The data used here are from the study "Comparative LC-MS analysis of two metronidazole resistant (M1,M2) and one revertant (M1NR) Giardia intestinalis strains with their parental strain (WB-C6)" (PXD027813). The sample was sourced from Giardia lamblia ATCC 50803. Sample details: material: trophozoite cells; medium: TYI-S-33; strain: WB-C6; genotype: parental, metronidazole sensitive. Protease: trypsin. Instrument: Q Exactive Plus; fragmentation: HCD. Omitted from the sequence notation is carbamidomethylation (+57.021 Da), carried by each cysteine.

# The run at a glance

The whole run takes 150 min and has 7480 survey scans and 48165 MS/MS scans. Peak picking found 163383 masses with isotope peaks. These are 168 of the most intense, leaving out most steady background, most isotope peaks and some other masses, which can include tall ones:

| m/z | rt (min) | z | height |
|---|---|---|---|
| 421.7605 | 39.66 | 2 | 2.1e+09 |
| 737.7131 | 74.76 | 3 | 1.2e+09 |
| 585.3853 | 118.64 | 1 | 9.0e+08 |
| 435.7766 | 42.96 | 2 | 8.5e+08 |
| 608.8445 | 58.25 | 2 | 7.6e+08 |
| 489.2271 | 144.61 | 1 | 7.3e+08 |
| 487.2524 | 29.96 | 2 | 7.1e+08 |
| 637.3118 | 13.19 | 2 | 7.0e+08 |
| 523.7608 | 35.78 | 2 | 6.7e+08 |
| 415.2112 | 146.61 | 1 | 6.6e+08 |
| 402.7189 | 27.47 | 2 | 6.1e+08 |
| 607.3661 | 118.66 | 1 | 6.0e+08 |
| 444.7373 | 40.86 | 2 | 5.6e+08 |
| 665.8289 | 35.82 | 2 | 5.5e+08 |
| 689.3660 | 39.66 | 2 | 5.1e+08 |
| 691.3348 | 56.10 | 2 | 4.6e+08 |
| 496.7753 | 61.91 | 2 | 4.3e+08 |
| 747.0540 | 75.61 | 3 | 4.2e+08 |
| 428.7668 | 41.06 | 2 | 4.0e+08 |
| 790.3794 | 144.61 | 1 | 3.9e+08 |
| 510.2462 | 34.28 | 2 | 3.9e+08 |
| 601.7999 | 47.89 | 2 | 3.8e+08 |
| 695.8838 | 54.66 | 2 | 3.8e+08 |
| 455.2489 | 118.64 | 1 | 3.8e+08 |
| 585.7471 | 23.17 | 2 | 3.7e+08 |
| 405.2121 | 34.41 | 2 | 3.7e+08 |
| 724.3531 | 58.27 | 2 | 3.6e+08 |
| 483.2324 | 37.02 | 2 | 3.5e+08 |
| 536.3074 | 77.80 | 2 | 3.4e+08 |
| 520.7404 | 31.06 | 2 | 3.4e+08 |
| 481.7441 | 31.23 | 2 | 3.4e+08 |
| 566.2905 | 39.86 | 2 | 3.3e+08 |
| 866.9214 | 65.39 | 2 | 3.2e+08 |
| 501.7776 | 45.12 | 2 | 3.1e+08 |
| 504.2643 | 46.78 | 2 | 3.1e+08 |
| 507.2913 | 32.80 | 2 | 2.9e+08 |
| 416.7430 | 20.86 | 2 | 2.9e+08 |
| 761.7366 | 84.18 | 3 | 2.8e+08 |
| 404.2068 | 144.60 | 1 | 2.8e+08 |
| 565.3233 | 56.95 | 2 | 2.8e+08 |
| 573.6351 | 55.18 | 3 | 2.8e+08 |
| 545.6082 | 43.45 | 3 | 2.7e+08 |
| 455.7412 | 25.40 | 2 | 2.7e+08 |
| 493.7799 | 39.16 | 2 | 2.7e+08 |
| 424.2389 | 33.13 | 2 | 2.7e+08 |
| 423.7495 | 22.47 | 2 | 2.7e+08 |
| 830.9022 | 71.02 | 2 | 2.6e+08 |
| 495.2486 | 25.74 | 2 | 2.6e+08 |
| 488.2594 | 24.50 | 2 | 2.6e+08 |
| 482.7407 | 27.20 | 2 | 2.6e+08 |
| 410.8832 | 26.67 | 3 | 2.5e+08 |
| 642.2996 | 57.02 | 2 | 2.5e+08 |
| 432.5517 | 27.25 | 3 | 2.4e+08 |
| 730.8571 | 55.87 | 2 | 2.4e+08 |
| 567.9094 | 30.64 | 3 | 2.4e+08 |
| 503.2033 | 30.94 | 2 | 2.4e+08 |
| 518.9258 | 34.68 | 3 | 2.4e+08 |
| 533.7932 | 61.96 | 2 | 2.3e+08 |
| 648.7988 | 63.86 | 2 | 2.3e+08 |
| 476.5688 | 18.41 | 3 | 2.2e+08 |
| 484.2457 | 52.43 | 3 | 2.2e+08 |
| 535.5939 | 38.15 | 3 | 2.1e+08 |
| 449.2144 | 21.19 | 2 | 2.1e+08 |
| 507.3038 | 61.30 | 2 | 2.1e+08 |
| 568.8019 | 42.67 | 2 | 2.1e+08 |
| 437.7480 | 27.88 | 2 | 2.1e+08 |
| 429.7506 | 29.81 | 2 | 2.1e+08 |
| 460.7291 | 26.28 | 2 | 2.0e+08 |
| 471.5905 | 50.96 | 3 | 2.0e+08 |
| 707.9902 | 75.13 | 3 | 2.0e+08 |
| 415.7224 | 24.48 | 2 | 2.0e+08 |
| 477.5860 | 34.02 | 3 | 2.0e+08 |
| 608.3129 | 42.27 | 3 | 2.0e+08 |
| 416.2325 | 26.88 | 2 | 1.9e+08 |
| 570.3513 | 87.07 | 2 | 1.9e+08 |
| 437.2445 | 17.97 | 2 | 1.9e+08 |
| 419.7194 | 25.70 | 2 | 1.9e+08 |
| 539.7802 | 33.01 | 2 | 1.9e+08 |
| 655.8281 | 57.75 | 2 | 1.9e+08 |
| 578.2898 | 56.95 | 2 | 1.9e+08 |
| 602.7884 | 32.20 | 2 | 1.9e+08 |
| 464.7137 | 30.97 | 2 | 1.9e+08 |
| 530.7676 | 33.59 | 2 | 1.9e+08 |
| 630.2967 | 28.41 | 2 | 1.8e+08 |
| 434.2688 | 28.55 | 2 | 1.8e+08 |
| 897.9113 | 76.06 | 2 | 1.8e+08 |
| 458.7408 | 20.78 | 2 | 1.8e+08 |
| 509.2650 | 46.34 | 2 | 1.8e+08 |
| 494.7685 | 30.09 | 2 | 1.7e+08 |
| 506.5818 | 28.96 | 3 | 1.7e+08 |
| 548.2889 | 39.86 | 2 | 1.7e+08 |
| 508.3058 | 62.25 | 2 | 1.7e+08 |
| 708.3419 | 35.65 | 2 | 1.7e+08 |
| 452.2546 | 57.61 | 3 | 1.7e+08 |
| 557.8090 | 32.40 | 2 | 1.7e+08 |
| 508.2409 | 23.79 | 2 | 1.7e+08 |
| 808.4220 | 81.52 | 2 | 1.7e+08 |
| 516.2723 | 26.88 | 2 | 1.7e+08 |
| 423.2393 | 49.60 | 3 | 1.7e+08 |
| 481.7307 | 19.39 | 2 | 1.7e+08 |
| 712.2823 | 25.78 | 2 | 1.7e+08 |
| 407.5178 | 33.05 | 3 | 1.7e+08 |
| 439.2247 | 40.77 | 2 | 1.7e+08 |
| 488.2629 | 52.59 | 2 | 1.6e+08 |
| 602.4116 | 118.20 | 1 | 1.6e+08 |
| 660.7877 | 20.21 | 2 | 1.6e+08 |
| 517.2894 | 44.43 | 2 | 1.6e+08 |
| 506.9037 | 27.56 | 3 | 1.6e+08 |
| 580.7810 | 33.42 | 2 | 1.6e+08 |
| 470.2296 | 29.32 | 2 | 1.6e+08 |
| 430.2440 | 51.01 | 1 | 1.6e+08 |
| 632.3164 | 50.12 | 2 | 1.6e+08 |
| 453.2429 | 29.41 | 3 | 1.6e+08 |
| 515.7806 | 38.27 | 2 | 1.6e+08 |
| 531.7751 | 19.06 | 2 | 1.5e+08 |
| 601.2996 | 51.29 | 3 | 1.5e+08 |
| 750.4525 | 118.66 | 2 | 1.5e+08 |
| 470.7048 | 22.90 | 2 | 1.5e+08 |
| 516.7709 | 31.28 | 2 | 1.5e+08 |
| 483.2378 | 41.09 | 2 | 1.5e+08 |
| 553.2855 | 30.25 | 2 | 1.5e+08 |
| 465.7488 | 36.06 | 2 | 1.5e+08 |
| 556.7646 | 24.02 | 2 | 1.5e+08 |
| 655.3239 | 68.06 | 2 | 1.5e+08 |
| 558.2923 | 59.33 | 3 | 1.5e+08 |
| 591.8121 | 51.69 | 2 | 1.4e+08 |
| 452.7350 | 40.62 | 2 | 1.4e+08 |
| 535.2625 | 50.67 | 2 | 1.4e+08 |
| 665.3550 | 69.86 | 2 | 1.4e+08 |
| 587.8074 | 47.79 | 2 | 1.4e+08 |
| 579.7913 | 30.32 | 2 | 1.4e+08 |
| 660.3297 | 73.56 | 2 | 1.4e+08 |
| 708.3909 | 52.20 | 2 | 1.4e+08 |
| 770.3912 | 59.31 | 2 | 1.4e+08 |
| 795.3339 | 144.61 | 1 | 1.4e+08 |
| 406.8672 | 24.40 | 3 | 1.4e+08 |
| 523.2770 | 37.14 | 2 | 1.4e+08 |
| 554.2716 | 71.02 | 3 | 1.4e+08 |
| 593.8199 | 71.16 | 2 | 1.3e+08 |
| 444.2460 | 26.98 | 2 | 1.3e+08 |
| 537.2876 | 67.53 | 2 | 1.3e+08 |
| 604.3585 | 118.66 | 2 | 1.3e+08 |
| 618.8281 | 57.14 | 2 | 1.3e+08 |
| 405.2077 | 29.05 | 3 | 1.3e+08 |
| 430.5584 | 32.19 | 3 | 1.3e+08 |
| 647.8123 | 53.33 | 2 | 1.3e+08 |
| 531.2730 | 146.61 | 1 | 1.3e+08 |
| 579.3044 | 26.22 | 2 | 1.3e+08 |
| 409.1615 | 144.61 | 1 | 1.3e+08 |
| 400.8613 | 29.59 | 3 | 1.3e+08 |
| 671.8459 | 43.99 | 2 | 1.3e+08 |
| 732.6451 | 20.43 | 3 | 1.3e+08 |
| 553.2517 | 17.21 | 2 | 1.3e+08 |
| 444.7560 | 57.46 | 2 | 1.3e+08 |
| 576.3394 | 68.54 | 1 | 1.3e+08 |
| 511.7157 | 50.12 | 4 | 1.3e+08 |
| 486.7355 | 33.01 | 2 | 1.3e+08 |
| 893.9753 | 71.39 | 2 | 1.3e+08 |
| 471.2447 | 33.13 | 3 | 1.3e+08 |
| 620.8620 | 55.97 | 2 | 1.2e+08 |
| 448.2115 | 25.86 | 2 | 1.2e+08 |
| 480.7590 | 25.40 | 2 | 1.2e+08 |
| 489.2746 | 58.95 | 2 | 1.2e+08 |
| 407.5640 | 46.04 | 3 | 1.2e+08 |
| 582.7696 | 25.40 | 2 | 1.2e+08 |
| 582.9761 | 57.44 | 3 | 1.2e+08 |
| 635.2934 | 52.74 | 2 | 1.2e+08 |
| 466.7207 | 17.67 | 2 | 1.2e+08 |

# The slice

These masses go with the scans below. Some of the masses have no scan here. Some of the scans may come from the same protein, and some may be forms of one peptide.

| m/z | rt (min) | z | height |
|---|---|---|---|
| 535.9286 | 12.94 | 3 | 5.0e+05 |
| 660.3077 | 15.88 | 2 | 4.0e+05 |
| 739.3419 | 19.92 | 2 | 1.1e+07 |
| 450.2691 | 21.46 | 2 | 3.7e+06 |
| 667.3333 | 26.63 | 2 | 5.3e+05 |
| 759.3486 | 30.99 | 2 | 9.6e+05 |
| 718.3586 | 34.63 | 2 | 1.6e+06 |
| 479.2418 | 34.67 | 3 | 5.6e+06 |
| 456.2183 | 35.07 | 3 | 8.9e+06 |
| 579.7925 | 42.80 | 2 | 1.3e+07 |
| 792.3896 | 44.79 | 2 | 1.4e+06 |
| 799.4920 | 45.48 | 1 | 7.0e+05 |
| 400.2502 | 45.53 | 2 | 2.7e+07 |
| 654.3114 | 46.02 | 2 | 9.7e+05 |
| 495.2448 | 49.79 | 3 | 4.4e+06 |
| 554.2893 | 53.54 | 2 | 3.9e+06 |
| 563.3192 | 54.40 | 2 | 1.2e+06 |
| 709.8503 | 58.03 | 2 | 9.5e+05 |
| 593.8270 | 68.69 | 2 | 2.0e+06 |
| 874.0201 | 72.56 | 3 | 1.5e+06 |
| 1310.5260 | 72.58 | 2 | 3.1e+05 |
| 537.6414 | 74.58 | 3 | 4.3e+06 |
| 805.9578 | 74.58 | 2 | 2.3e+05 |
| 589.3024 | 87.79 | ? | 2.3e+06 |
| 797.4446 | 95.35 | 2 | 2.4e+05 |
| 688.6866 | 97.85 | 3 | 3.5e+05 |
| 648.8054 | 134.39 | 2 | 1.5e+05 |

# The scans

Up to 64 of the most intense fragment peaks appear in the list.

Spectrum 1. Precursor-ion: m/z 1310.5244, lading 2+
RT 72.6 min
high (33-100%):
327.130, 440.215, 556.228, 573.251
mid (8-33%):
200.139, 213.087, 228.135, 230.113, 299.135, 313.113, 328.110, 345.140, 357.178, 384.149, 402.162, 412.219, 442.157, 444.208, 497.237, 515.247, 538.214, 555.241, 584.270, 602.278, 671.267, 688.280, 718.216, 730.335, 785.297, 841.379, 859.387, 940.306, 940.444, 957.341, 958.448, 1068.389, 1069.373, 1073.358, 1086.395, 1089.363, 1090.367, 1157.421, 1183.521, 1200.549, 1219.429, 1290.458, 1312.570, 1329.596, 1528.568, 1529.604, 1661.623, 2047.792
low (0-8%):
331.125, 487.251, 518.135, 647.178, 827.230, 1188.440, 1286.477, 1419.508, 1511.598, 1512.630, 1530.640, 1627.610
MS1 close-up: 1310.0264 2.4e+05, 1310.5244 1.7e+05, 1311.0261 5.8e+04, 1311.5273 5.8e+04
Call: GDSAALSQEVNQEAEGDDDDPDNLD isolated at M+1
Match confidence: confident, 99%
Interpreted peaks: 573.251 -> y_5, 688.280 -> y_6, 1219.429 -> y_11, 1290.458 -> y_12, 1419.508 -> y_13, 1661.623 -> y_15, 331.125 -> b_4, 402.162 -> b_5, 515.247 -> b_6, 602.278 -> b_7, 730.335 -> b_8, 859.387 -> b_9, 958.448 -> b_10, 1200.549 -> b_12, 1329.596 -> b_13, 555.241 -> y_5-H2O, 556.228 -> y_5-NH3, 785.297 -> y_7-H2O, 1073.358 -> y_10-NH3, 313.113 -> b_4-H2O, 384.149 -> b_5-H2O, 497.237 -> b_6-H2O, 584.270 -> b_7-H2O, 841.379 -> b_9-H2O, 940.444 -> b_10-H2O, 1183.521 -> b_12-NH3, 1312.570 -> b_13-NH3, 1512.630 -> b_15-NH3, 487.251 -> a_6, 200.139 -> int. NL-CO, 213.087 -> int. DP, 228.135 -> int. NL, 230.113 -> int. SAA, 327.130 -> int. PDN, 345.140 -> int. SQE, 357.178 -> int. QEV, 440.215 -> int. PDNL, 442.157 -> int. DPDN, 444.208 -> int. SQEV

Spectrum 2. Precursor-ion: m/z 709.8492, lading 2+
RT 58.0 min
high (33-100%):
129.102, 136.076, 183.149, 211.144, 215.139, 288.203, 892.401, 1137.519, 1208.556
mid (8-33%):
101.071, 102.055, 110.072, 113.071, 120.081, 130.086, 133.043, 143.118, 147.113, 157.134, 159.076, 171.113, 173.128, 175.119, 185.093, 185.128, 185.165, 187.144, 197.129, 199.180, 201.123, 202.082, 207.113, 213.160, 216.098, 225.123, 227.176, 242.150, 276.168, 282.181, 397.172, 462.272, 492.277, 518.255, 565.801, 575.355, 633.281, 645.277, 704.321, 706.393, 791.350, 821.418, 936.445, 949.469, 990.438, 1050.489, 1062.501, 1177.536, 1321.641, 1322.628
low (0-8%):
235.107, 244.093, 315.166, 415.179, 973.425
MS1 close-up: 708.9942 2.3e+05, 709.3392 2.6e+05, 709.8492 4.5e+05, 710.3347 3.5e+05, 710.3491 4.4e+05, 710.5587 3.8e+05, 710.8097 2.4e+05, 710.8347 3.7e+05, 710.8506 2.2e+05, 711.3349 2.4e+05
Call: PLASNDDMLSVTR
Match confidence: confident, 99%
Interpreted peaks: 175.119 -> y_1, 276.168 -> y_2, 462.272 -> y_4, 575.355 -> y_5, 706.393 -> y_6, 821.418 -> y_7, 936.445 -> y_8, 1050.489 -> y_9, 1137.519 -> y_10, 1208.556 -> y_11, 1321.641 -> y_12, 211.144 -> b_2, 282.181 -> b_3, 183.149 -> a_2

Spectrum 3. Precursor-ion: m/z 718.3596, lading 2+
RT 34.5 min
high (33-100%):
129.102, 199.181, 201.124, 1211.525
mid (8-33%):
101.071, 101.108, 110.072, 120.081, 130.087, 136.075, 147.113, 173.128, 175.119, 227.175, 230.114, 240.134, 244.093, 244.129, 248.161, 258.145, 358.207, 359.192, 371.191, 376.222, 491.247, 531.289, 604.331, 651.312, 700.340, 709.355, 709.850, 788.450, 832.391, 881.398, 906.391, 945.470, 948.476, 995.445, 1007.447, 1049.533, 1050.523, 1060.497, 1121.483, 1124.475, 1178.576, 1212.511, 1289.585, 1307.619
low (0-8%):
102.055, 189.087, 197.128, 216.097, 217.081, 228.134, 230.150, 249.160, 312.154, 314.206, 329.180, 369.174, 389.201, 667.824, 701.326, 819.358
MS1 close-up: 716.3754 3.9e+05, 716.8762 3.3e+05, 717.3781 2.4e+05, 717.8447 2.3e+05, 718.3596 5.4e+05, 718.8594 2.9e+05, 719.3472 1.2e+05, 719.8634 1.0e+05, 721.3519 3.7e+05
Call: KEETCALLDQTK
Match confidence: confident, 99%
Interpreted peaks: 147.113 -> y_1, 248.161 -> y_2, 376.222 -> y_3, 491.247 -> y_4, 604.331 -> y_5, 788.450 -> y_7, 948.476 -> y_8, 1049.533 -> y_9, 1178.576 -> y_10, 1307.619 -> y_11, 258.145 -> b_2, 832.391 -> b_7, 945.470 -> b_8, 1060.497 -> b_9, 129.102 -> y_1-H2O, 130.087 -> y_1-NH3, 358.207 -> y_3-H2O, 240.134 -> b_2-H2O, 369.174 -> b_3-H2O, 101.108 -> a_1, 230.150 -> a_2, 359.192 -> a_3, 709.355 -> p-H2O²⁺, 709.850 -> p-NH3²⁺, 199.181 -> int. LL-CO, 216.097 -> int. DQ-CO, 227.175 -> int. LL, 230.114 -> int. QT, 244.093 -> int. DQ, 101.071 -> Imm-Q, 102.055 -> Imm-E

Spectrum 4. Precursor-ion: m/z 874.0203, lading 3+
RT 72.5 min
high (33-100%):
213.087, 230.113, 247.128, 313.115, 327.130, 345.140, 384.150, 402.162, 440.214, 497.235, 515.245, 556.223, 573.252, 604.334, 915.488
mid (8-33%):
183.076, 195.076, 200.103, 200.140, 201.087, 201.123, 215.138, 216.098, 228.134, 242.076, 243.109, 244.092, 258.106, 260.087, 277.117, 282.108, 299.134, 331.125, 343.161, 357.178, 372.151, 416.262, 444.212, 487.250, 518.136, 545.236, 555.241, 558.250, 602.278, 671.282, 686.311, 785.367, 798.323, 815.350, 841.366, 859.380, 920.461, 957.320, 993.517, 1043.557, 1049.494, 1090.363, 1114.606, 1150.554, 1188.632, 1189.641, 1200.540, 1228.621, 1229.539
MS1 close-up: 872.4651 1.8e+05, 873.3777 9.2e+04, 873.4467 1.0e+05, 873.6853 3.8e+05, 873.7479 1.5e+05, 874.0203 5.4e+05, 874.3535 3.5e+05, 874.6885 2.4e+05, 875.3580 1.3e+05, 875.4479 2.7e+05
Call: GDSAALSQEVNQEAEGDDDDPDNLD isolated at M+1
Match confidence: fairly confident, 90%
Interpreted peaks: 247.128 -> y_2, 573.252 -> y_5, 260.087 -> b_3, 331.125 -> b_4, 402.162 -> b_5, 515.245 -> b_6, 602.278 -> b_7, 859.380 -> b_9, 1200.540 -> b_12, 343.161 -> y_3-H2O, 555.241 -> y_5-H2O, 556.223 -> y_5-NH3, 242.076 -> b_3-H2O, 313.115 -> b_4-H2O, 384.150 -> b_5-H2O, 497.235 -> b_6-H2O, 841.366 -> b_9-H2O, 487.250 -> a_6, 230.113 -> int. SAA, 258.106 -> int. AEG, 327.130 -> int. PDN, 345.140 -> int. SQE, 357.178 -> int. QEV, 372.151 -> int. NQE, 440.214 -> int. PDNL

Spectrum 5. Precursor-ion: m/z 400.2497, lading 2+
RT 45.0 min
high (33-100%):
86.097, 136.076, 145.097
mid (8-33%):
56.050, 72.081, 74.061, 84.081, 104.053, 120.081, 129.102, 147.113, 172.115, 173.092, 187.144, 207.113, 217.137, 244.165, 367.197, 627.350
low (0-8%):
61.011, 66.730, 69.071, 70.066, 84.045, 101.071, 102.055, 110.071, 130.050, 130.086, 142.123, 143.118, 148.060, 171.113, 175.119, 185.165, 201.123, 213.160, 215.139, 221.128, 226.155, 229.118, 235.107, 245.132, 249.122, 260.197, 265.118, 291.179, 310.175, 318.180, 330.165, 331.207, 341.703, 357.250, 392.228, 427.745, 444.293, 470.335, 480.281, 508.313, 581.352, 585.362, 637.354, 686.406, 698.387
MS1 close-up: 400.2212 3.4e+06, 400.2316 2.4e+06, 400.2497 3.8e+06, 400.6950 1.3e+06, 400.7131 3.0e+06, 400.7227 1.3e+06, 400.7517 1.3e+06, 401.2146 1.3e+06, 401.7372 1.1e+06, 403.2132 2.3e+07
Call: ITDILPK
Match confidence: confident, 99%
Interpreted peaks: 147.113 -> y_1, 244.165 -> y_2, 357.250 -> y_3, 470.335 -> y_4, 585.362 -> y_5, 686.406 -> y_6, 215.139 -> b_2, 330.165 -> b_3, 129.102 -> y_1-H2O, 130.086 -> y_1-NH3, 226.155 -> y_2-H2O, 187.144 -> a_2, 70.066 -> Imm-P, 74.061 -> Imm-T, 84.081 -> Imm-K-NH3, 86.097 -> Imm-L/I

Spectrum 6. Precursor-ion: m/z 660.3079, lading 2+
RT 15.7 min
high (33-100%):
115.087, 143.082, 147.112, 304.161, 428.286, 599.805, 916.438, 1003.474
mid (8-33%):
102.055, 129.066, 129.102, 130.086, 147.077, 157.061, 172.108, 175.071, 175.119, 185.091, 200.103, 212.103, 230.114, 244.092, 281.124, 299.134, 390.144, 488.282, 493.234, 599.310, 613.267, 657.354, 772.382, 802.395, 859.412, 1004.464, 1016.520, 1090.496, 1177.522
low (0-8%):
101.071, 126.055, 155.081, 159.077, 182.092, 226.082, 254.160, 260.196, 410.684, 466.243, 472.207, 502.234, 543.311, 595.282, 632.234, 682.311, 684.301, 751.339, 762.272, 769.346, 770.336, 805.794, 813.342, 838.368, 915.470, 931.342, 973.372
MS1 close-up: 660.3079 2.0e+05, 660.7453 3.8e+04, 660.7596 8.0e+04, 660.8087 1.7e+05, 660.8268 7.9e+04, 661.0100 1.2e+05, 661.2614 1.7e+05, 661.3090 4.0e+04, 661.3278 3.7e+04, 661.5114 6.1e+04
Call: AASSSGSDNDPALK
Match confidence: confident, 99%
Interpreted peaks: 147.112 -> y_1, 260.196 -> y_2, 428.286 -> y_4, 543.311 -> y_5, 657.354 -> y_6, 772.382 -> y_7, 859.412 -> y_8, 916.438 -> y_9, 1003.474 -> y_10, 502.234 -> y_10²⁺, 1090.496 -> y_11, 1177.522 -> y_12, 143.082 -> b_2, 230.114 -> b_3, 129.102 -> y_1-H2O, 130.086 -> y_1-NH3, 493.234 -> y_10-H2O²⁺, 212.103 -> b_3-H2O, 299.134 -> b_4-H2O, 115.087 -> a_2, 147.077 -> int. SS-CO, 157.061 -> int. SS-H2O, 159.077 -> int. AS, 175.071 -> int. SS

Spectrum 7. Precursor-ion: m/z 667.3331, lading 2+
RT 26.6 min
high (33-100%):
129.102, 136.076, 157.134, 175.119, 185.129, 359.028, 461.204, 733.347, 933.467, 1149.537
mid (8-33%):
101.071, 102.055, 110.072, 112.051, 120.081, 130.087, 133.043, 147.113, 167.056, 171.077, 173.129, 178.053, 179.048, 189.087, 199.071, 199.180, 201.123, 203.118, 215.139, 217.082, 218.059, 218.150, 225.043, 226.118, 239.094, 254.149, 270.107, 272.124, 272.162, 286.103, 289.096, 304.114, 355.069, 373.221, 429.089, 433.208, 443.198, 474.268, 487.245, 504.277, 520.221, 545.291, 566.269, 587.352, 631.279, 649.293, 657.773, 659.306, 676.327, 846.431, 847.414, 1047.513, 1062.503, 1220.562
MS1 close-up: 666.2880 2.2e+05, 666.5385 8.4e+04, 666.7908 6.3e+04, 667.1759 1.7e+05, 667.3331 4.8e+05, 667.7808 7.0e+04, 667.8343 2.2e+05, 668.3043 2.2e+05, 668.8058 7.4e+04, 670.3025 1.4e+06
Call: IASESLGGDQSAAK
Match confidence: confident, 99%
Interpreted peaks: 147.113 -> y_1, 218.150 -> y_2, 504.277 -> y_5, 676.327 -> y_7, 733.347 -> y_8, 846.431 -> y_9, 933.467 -> y_10, 1062.503 -> y_11, 1149.537 -> y_12, 1220.562 -> y_13, 185.129 -> b_2, 272.162 -> b_3, 129.102 -> y_1-H2O, 130.087 -> y_1-NH3, 201.123 -> y_2-NH3, 487.245 -> y_5-NH3, 659.306 -> y_7-NH3, 566.269 -> y_12-H2O²⁺, 254.149 -> b_3-H2O, 157.134 -> a_2, 286.103 -> int. SES-H2O, 304.114 -> int. SES, 101.071 -> Imm-Q, 102.055 -> Imm-E

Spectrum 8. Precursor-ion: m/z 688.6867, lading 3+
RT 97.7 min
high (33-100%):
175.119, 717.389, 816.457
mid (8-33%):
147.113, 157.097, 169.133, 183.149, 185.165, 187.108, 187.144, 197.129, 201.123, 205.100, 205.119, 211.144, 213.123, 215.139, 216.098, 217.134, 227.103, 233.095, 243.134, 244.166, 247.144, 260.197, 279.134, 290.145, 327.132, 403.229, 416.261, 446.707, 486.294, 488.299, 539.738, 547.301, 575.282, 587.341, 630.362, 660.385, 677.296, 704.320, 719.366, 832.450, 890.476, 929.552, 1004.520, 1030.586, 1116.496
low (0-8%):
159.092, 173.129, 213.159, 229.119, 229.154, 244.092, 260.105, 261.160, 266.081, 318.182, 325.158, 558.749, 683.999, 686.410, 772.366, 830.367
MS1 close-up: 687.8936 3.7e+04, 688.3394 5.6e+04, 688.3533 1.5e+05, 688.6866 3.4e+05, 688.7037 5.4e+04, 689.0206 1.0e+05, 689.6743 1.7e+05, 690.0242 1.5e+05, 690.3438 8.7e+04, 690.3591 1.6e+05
Call: TMQSQTLDQTIVSNILDR isolated at M+1
Match confidence: confident, 99%
Interpreted peaks: 175.119 -> y_1, 290.145 -> y_2, 403.229 -> y_3, 630.362 -> y_5, 717.389 -> y_6, 816.457 -> y_7, 929.552 -> y_8, 1030.586 -> y_9, 233.095 -> b_2, 677.296 -> b_6, 772.366 -> b_7-H2O, 1116.496 -> b_10-H2O, 205.100 -> a_2

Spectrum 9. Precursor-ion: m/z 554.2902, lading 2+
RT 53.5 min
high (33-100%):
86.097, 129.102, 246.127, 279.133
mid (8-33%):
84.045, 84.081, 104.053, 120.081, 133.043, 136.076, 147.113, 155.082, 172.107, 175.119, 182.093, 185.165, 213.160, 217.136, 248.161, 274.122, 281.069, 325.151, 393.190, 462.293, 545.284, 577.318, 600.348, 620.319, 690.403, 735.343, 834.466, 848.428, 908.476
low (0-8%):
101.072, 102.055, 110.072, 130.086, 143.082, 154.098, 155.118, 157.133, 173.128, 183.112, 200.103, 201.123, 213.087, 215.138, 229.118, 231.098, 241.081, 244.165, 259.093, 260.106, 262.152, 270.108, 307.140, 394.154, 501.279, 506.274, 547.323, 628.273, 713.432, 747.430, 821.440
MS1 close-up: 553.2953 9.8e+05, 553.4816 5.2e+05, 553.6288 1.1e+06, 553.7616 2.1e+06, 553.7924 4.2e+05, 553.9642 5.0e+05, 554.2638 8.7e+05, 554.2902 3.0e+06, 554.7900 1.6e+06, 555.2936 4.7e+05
Call: QASMIDTLTK
Match confidence: confident, 99%
Interpreted peaks: 147.113 -> y_1, 248.161 -> y_2, 462.293 -> y_4, 577.318 -> y_5, 690.403 -> y_6, 821.440 -> y_7, 908.476 -> y_8, 200.103 -> b_2, 129.102 -> y_1-H2O, 130.086 -> y_1-NH3, 182.093 -> b_2-H2O, 270.108 -> b_3-NH3, 628.273 -> b_6-H2O, 101.072 -> a_1, 172.107 -> a_2, 545.284 -> p-H2O²⁺, 84.045 -> Imm-Q-NH3, 84.081 -> Imm-K-NH3, 86.097 -> Imm-L/I, 104.053 -> Imm-M

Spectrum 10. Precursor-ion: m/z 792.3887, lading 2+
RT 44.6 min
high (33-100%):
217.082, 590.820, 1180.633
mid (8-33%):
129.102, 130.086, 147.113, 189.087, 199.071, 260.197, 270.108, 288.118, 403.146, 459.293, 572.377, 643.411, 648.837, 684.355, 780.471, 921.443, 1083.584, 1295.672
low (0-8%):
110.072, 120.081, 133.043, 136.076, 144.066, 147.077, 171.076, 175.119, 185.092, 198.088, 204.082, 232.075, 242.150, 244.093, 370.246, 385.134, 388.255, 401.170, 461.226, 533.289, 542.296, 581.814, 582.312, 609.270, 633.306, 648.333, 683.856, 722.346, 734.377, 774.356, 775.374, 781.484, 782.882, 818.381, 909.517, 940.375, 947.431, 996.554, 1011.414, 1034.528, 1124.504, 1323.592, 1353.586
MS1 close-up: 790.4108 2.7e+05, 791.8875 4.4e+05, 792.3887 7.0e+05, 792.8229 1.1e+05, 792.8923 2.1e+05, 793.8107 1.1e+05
Call: DTADPSSEHALAQLK isolated at M+1
Match confidence: confident, 99%
Interpreted peaks: 147.113 -> y_1, 260.197 -> y_2, 388.255 -> y_3, 459.293 -> y_4, 572.377 -> y_5, 643.411 -> y_6, 780.471 -> y_7, 909.517 -> y_8, 996.554 -> y_9, 1083.584 -> y_10, 542.296 -> y_10²⁺, 1180.633 -> y_11, 590.820 -> y_11²⁺, 1295.672 -> y_12, 648.333 -> y_12²⁺, 683.856 -> y_13²⁺, 734.377 -> y_14²⁺, 217.082 -> b_2, 288.118 -> b_3, 403.146 -> b_4, 940.375 -> b_9, 1011.414 -> b_10, 1124.504 -> b_11, 1323.592 -> b_13, 129.102 -> y_1-H2O, 130.086 -> y_1-NH3, 370.246 -> y_3-H2O, 533.289 -> y_10-H2O²⁺, 581.814 -> y_11-H2O²⁺, 582.312 -> y_11-NH3²⁺, 199.071 -> b_2-H2O, 270.108 -> b_3-H2O, 385.134 -> b_4-H2O, 189.087 -> a_2, 782.882 -> p-H2O²⁺, 185.092 -> int. PS, 242.150 -> int. QL, 401.170 -> int. PSSE, 110.072 -> Imm-H, 648.837 -> y_12²⁺ 13C, 684.355 -> y_13²⁺ 13C

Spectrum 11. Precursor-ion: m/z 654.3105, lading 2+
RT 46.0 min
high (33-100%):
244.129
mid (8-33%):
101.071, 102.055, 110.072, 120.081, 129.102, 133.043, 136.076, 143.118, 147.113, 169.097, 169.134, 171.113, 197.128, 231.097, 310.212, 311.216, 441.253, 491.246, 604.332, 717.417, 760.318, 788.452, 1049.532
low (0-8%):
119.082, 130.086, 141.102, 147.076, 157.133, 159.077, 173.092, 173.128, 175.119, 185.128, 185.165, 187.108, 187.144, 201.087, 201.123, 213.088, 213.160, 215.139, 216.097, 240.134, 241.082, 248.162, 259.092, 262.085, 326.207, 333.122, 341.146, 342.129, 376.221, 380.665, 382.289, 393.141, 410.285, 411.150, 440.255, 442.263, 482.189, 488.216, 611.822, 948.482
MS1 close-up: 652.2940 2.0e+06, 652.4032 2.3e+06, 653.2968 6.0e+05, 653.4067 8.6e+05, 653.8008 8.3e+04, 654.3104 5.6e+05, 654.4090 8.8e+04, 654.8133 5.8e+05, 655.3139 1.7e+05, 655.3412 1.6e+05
Compared with scan 3, this peptide measures about 128.10 Da lighter. Recurring here: that scan's y_1, y_2, y_3, y_4, y_5, y_7, y_8 and y_9.
Call: EETCALLDQTK
Match confidence: confident, 99%
Interpreted peaks: 147.113 -> y_1, 248.162 -> y_2, 376.221 -> y_3, 491.246 -> y_4, 604.332 -> y_5, 717.417 -> y_6, 788.452 -> y_7, 948.482 -> y_8, 1049.532 -> y_9, 259.092 -> b_2, 129.102 -> y_1-H2O, 130.086 -> y_1-NH3, 241.082 -> b_2-H2O, 342.129 -> b_3-H2O, 102.055 -> a_1, 231.097 -> a_2, 333.122 -> int. TCA, 101.071 -> Imm-Q, 133.043 -> Imm-C(cam)

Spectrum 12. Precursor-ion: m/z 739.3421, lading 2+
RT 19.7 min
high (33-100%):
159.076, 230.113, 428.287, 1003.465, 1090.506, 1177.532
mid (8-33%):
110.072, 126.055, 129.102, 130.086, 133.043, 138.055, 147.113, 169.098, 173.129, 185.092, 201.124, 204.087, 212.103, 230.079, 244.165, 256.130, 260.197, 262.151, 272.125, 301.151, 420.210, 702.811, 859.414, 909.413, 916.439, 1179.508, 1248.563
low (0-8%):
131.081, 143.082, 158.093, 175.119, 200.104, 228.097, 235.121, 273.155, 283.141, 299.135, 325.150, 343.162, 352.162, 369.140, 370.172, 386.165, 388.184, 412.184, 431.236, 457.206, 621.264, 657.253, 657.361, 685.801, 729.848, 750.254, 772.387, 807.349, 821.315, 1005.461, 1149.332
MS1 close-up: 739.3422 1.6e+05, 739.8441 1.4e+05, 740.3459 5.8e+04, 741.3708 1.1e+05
Relative to scan 6, this peptide measures about 158.07 Da heavier. The peaks in common include that scan's y_4, y_6, y_7, y_8, y_9, y_10, y_11 and y_12. Moved by the same mass: scan 6's b_2 to 301.151 (b_4 here), b_3 to 388.184 (b_5 here).
Call: TGAASSSGSDNDPALK
Match confidence: confident, 99%
Interpreted peaks: 147.113 -> y_1, 260.197 -> y_2, 428.287 -> y_4, 657.361 -> y_6, 772.387 -> y_7, 859.414 -> y_8, 916.439 -> y_9, 1003.465 -> y_10, 1090.506 -> y_11, 1177.532 -> y_12, 1248.563 -> y_13, 159.076 -> b_2, 230.113 -> b_3, 301.151 -> b_4, 388.184 -> b_5, 129.102 -> y_1-H2O, 130.086 -> y_1-NH3, 212.103 -> b_3-H2O, 283.141 -> b_4-H2O, 370.172 -> b_5-H2O, 457.206 -> b_6-H2O, 131.081 -> a_2, 273.155 -> a_4, 143.082 -> int. AA, 169.098 -> int. PA, 200.104 -> int. GAA, 230.079 -> int. DN

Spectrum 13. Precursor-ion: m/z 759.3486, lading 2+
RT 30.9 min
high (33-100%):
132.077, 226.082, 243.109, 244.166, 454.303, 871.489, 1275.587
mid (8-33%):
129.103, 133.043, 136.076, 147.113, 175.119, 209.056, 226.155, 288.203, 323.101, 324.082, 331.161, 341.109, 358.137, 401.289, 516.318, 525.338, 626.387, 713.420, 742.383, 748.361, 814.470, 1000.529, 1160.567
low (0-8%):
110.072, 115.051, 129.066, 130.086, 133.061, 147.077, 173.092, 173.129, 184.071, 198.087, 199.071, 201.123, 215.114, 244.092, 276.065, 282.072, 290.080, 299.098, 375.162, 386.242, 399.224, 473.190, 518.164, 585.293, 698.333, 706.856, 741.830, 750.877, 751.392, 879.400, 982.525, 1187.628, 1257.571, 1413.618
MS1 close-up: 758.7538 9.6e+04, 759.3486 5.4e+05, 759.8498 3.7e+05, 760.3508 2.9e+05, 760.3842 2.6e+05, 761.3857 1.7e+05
Call: NQDCEGTSTAPLPK
Match confidence: confident, 99%
Interpreted peaks: 147.113 -> y_1, 244.166 -> y_2, 454.303 -> y_4, 525.338 -> y_5, 626.387 -> y_6, 713.420 -> y_7, 814.470 -> y_8, 871.489 -> y_9, 1000.529 -> y_10, 1160.567 -> y_11, 1275.587 -> y_12, 243.109 -> b_2, 358.137 -> b_3, 518.164 -> b_4, 129.103 -> y_1-H2O, 130.086 -> y_1-NH3, 226.155 -> y_2-H2O, 399.224 -> y_8-NH3²⁺, 982.525 -> y_10-H2O, 1257.571 -> y_12-H2O, 226.082 -> b_2-NH3, 341.109 -> b_3-NH3, 215.114 -> a_2, 173.092 -> int. TA, 244.092 -> int. QD, 276.065 -> int. DC, 290.080 -> int. CE, 133.043 -> Imm-C(cam)

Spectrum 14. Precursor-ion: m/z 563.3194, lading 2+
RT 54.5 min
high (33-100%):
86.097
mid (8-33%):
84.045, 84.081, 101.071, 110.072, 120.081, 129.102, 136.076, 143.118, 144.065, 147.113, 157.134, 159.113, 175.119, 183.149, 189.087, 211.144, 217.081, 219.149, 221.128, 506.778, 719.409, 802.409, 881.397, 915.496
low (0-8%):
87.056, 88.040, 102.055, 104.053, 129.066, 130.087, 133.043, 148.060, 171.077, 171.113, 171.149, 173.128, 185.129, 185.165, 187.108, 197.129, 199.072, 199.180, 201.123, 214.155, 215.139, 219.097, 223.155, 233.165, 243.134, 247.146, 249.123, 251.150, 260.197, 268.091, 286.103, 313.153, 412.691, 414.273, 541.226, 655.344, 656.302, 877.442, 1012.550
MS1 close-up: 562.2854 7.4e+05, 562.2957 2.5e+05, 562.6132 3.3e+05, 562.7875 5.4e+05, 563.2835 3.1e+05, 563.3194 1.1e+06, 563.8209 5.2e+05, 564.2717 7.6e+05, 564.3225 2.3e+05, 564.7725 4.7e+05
Call: LPLFEEHIK
Match confidence: confident, 99%
Interpreted peaks: 147.113 -> y_1, 260.197 -> y_2, 655.344 -> y_5, 802.409 -> y_6, 915.496 -> y_7, 1012.550 -> y_8, 506.778 -> y_8²⁺, 211.144 -> b_2, 129.102 -> y_1-H2O, 130.087 -> y_1-NH3, 183.149 -> a_2, 223.155 -> int. HI-CO, 251.150 -> int. HI, 84.045 -> Imm-E-H2O, 84.081 -> Imm-K-NH3, 86.097 -> Imm-L/I, 102.055 -> Imm-E, 110.072 -> Imm-H, 120.081 -> Imm-F

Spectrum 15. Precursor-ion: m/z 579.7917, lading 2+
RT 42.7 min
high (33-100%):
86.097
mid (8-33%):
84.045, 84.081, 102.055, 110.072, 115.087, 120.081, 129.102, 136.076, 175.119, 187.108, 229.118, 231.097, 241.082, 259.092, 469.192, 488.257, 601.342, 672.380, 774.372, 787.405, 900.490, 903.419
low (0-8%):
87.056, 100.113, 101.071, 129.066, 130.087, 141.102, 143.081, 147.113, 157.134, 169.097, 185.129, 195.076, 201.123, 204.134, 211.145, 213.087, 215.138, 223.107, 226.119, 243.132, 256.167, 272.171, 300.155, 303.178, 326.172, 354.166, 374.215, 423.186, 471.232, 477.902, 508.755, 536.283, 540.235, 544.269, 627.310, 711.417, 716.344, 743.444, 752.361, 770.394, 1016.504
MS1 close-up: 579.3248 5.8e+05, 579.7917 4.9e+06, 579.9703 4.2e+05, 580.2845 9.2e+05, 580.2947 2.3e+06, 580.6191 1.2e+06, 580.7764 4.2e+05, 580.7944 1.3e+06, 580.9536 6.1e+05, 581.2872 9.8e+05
Call: EELDALNAQR
Match confidence: confident, 99%
Interpreted peaks: 175.119 -> y_1, 303.178 -> y_2, 374.215 -> y_3, 488.257 -> y_4, 601.342 -> y_5, 672.380 -> y_6, 787.405 -> y_7, 900.490 -> y_8, 259.092 -> b_2, 471.232 -> y_4-NH3, 241.082 -> b_2-H2O, 354.166 -> b_3-H2O, 469.192 -> b_4-H2O, 540.235 -> b_5-H2O, 102.055 -> a_1, 231.097 -> a_2, 157.134 -> int. AL-CO, 185.129 -> int. AL, 201.123 -> int. LD-CO, 215.138 -> int. EL-CO, 229.118 -> int. LD, 243.132 -> int. EL, 300.155 -> int. LDA, 84.045 -> Imm-E-H2O, 86.097 -> Imm-L/I, 87.056 -> Imm-N, 101.071 -> Imm-Q

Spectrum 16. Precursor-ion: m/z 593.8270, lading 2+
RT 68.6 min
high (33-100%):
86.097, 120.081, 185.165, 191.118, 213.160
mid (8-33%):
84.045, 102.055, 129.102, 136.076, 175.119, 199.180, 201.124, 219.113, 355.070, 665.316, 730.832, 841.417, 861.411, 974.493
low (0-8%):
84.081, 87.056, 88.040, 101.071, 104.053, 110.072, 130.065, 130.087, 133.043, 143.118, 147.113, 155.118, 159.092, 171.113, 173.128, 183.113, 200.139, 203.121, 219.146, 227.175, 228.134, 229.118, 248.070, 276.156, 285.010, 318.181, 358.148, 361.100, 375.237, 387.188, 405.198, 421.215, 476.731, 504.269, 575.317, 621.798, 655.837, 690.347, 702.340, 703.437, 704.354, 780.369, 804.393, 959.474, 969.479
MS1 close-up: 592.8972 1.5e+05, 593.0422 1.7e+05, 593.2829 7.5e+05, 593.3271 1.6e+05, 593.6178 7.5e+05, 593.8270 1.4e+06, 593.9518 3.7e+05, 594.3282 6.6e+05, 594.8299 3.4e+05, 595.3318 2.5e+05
Call: VLIGNWVEEK
Match confidence: confident, 99%
Interpreted peaks: 147.113 -> y_1, 276.156 -> y_2, 405.198 -> y_3, 504.269 -> y_4, 690.347 -> y_5, 804.393 -> y_6, 861.411 -> y_7, 974.493 -> y_8, 213.160 -> b_2, 129.102 -> y_1-H2O, 130.087 -> y_1-NH3, 387.188 -> y_3-H2O, 185.165 -> a_2, 143.118 -> int. IG-CO, 171.113 -> int. IG, 199.180 -> int. LI-CO, 201.124 -> int. VE-CO, 227.175 -> int. LI, 229.118 -> int. VE, 358.148 -> int. GNW, 84.045 -> Imm-E-H2O, 84.081 -> Imm-K-NH3, 86.097 -> Imm-L/I, 87.056 -> Imm-N, 102.055 -> Imm-E, 159.092 -> Imm-W

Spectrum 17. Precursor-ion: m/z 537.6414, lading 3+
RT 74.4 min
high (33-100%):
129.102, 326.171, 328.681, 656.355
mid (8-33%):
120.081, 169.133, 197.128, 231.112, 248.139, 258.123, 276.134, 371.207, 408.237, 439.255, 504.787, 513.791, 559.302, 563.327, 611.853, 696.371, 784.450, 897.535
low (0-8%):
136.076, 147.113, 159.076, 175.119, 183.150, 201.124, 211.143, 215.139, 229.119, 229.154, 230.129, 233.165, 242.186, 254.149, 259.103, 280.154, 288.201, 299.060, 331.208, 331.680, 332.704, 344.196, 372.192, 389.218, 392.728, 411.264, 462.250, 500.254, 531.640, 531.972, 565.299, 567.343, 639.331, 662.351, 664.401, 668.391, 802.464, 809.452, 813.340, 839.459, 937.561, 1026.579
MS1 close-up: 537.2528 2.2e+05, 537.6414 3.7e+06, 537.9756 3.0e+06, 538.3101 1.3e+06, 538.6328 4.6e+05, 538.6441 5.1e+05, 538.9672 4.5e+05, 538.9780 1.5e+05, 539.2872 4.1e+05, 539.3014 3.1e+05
Call: QFIPVEIKPPMVGR
Match confidence: confident, 99%
Interpreted peaks: 175.119 -> y_1, 331.208 -> y_3, 462.250 -> y_4, 559.302 -> y_5, 280.154 -> y_5²⁺, 656.355 -> y_6, 328.681 -> y_6²⁺, 784.450 -> y_7, 392.728 -> y_7²⁺, 897.535 -> y_8, 1026.579 -> y_9, 513.791 -> y_9²⁺, 563.327 -> y_10²⁺, 611.853 -> y_11²⁺, 408.237 -> y_11³⁺, 668.391 -> y_12²⁺, 276.134 -> b_2, 389.218 -> b_3, 639.331 -> y_6-NH3, 504.787 -> y_9-H2O²⁺, 258.123 -> b_2-H2O, 371.207 -> b_3-H2O, 372.192 -> b_3-NH3, 696.371 -> b_6-H2O, 809.452 -> b_7-H2O, 248.139 -> a_2, 531.640 -> p-H2O³⁺, 169.133 -> int. PV-CO, 183.150 -> int. IP-CO, 197.128 -> int. PV, 201.124 -> int. VE-CO, 211.143 -> int. IP, 229.119 -> int. VE, 242.186 -> int. IK, 326.171 -> int. PVE, 439.255 -> int. IPVE, 664.401 -> int. PVEIKP, 120.081 -> Imm-F, 531.972 -> p-H2O³⁺ 13C

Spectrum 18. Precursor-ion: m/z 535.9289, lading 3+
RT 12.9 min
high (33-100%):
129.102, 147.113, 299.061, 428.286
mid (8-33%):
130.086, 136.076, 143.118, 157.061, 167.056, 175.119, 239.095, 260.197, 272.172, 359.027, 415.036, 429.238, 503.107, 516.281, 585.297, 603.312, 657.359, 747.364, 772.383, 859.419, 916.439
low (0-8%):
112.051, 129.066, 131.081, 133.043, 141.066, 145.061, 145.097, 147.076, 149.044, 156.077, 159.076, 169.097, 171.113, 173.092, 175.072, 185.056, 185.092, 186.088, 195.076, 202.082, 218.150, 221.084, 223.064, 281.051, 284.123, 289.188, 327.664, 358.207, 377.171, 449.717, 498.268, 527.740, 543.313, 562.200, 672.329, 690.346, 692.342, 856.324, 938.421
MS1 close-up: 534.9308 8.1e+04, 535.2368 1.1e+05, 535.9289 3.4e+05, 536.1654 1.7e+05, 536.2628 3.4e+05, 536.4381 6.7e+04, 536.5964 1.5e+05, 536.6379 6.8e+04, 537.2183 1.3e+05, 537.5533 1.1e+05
Compared with scan 12, the neutral mass is about 128.10 Da heavier. Shared peaks include that scan's y_1, y_2, y_4, y_6, y_7, y_8 and y_9. Shifted by that mass: scan 12's b_3 to 358.207 (b_4 here), b_5 to 516.281 (b_6 here).
Call: KTGAASSSGSDNDPALK
Match confidence: confident, 99%
Interpreted peaks: 147.113 -> y_1, 260.197 -> y_2, 428.286 -> y_4, 543.313 -> y_5, 657.359 -> y_6, 772.383 -> y_7, 859.419 -> y_8, 916.439 -> y_9, 358.207 -> b_4, 516.281 -> b_6, 603.312 -> b_7, 690.346 -> b_8, 747.364 -> b_9, 129.102 -> y_1-H2O, 130.086 -> y_1-NH3, 449.717 -> y_9-H2O²⁺, 498.268 -> b_6-H2O, 585.297 -> b_7-H2O, 672.329 -> b_8-H2O, 284.123 -> int. DPA

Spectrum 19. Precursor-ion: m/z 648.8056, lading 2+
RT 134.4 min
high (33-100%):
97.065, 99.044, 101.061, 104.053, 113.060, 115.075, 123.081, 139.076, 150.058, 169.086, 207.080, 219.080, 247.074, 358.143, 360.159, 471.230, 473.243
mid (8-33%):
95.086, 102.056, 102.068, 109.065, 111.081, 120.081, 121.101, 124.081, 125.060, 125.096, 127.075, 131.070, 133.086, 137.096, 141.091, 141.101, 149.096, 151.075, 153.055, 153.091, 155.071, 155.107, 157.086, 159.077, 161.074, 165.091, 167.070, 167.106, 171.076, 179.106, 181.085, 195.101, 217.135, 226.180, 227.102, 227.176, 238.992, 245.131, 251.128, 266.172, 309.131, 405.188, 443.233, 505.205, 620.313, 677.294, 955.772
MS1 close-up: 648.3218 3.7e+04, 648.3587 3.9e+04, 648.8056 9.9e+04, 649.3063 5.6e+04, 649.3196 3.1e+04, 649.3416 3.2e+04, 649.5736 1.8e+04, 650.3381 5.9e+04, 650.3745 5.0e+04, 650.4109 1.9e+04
Call: DMIIFPEMIGM
Match confidence: confident, 99%
Interpreted peaks: 150.058 -> y_1, 207.080 -> y_2, 677.294 -> y_6, 247.074 -> b_2, 360.159 -> b_3, 473.243 -> b_4, 620.313 -> b_5, 219.080 -> a_2, 358.143 -> int. PEM, 471.230 -> int. PEMI, 102.056 -> Imm-E, 104.053 -> Imm-M, 120.081 -> Imm-F

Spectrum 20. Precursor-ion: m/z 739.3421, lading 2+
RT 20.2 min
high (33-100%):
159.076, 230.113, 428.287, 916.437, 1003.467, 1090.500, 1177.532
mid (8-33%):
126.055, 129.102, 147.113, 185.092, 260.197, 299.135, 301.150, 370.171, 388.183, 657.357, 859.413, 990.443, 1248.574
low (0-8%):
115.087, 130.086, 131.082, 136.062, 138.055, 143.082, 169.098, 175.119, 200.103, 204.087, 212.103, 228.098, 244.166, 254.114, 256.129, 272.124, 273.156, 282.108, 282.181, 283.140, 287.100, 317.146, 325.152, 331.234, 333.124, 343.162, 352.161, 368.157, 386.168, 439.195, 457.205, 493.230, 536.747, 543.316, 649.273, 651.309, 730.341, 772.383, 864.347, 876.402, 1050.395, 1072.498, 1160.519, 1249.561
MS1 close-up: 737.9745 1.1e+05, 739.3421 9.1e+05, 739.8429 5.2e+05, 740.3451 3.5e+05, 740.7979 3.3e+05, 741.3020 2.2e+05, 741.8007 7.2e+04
Same precursor as scan 12. Shared peaks include scan 12's y_6, y_7, y_8, y_9, y_10, y_11, y_12 and y_13.
Call: TGAASSSGSDNDPALK
Match confidence: confident, 99%
Interpreted peaks: 147.113 -> y_1, 260.197 -> y_2, 331.234 -> y_3, 428.287 -> y_4, 543.316 -> y_5, 657.357 -> y_6, 772.383 -> y_7, 859.413 -> y_8, 916.437 -> y_9, 1003.467 -> y_10, 1090.500 -> y_11, 1177.532 -> y_12, 1248.574 -> y_13, 159.076 -> b_2, 230.113 -> b_3, 301.150 -> b_4, 388.183 -> b_5, 1050.395 -> b_12, 129.102 -> y_1-H2O, 130.086 -> y_1-NH3, 493.230 -> y_10-H2O²⁺, 1072.498 -> y_11-H2O, 536.747 -> y_11-H2O²⁺, 212.103 -> b_3-H2O, 283.140 -> b_4-H2O, 370.171 -> b_5-H2O, 457.205 -> b_6-H2O, 131.082 -> a_2, 273.156 -> a_4, 730.341 -> p-H2O²⁺, 115.087 -> int. AA-CO, 143.082 -> int. AA, 169.098 -> int. PA, 200.103 -> int. GAA, 282.181 -> int. PAL, 317.146 -> int. AASS

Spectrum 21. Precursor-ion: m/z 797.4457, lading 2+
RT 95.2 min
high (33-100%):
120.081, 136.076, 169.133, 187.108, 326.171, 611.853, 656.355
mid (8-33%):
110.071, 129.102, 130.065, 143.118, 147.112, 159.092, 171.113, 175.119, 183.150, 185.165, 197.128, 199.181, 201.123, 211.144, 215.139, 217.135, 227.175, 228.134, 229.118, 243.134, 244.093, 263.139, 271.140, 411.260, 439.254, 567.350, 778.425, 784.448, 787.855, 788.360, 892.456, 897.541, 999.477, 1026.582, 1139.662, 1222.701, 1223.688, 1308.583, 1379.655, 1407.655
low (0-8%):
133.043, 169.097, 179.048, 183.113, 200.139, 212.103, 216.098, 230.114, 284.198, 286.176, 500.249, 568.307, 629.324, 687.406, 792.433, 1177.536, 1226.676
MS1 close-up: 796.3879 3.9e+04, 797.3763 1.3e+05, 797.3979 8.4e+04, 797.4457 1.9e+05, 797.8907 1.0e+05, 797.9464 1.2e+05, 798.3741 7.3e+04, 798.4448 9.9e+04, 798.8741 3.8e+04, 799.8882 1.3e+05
Against scan 17, this peptide measures about 17.03 Da lighter. The peaks in common include scan 17's y_1, y_6, y_7, y_8, y_9 and y_11²⁺.
Call: [Gln->pyro-Glu]-QFIPVEIKPPMVGR
Match confidence: fairly confident, 90%
Interpreted peaks: 175.119 -> y_1, 656.355 -> y_6, 784.448 -> y_7, 897.541 -> y_8, 1026.582 -> y_9, 1222.701 -> y_11, 611.853 -> y_11²⁺, 568.307 -> b_5, 792.433 -> b_7-H2O, 326.171 -> int. PVE, 439.254 -> int. IPVE, 567.350 -> int. PVEIK, 120.081 -> Imm-F

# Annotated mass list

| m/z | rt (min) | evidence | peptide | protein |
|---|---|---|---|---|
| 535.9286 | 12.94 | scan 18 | KTGAASSSGSDNDPALK | Uncharacterized protein (A8BP44) |
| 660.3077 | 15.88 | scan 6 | AASSSGSDNDPALK | Uncharacterized protein (A8BP44) |
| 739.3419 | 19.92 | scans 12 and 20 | TGAASSSGSDNDPALK | Uncharacterized protein (A8BP44) |
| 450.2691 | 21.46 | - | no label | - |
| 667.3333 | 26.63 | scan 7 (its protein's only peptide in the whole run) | IASESLGGDQSAAK | Uncharacterized protein (A8BKV2) (rests on one peptide) |
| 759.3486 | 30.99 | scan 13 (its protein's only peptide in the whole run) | NQDCEGTSTAPLPK | Polyadenylate-binding protein (A8BKE6) (rests on one peptide) |
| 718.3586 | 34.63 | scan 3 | KEETCALLDQTK | Uncharacterized protein (A0A644F4F4) |
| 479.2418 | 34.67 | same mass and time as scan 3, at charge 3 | KEETCALLDQTK | Uncharacterized protein (A0A644F4F4) |
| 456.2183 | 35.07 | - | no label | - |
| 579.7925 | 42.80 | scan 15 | EELDALNAQR | Uncharacterized protein (A8BP44) |
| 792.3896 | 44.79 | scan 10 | DTADPSSEHALAQLK isolated at M+1 | Uncharacterized protein (A8BP44) |
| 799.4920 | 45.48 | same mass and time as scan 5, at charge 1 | ITDILPK | Ribosomal protein S15 (A8BBP3) |
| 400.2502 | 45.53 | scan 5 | ITDILPK | Ribosomal protein S15 (A8BBP3) |
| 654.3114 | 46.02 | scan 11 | EETCALLDQTK | Uncharacterized protein (A0A644F4F4) |
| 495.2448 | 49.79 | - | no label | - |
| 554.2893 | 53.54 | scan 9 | QASMIDTLTK | Uncharacterized protein (A8BP44) |
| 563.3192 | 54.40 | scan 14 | LPLFEEHIK | Uncharacterized protein (A0A644F4F4) |
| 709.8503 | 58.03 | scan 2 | PLASNDDMLSVTR | Uncharacterized protein (A0A644F4F4) |
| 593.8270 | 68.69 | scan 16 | VLIGNWVEEK | Uncharacterized protein (A0A644F4F4) |
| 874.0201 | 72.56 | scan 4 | GDSAALSQEVNQEAEGDDDDPDNLD isolated at M+1 | Uncharacterized protein (A8BP44) |
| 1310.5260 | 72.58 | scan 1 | GDSAALSQEVNQEAEGDDDDPDNLD isolated at M+1 | Uncharacterized protein (A8BP44) |
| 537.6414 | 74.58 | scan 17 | QFIPVEIKPPMVGR | Ribosomal protein S15 (A8BBP3) |
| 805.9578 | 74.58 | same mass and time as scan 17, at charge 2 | QFIPVEIKPPMVGR | Ribosomal protein S15 (A8BBP3) |
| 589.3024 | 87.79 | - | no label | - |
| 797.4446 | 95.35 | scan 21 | [Gln->pyro-Glu]-QFIPVEIKPPMVGR | Ribosomal protein S15 (A8BBP3) |
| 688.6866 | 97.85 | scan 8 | TMQSQTLDQTIVSNILDR isolated at M+1 | Uncharacterized protein (A8BP44) |
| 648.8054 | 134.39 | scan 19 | DMIIFPEMIGM | Ribosomal protein S15 (A8BBP3) |

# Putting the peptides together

- Scans 1, 4, 6, 8, 9, 10, 12, 15, 18 and 20: 8 peptides of Uncharacterized protein (GL50803_0015251, A8BP44). These scans cover residues 80-97, 110-124, 161-186 and 260-294 of its 294 residues.
- Scans 2, 3, 11, 14 and 16: 5 peptides of Uncharacterized protein (GL50803_0014583, A0A644F4F4). These scans cover residues 14-23, 101-112, 123-135 and 149-157 of its 174 residues.
- Scans 5, 17, 19 and 21: 3 peptides of Ribosomal protein S15 (GL50803_0015260, A8BBP3). These scans cover residues 30-36, 82-92 and 101-114 of its 145 residues.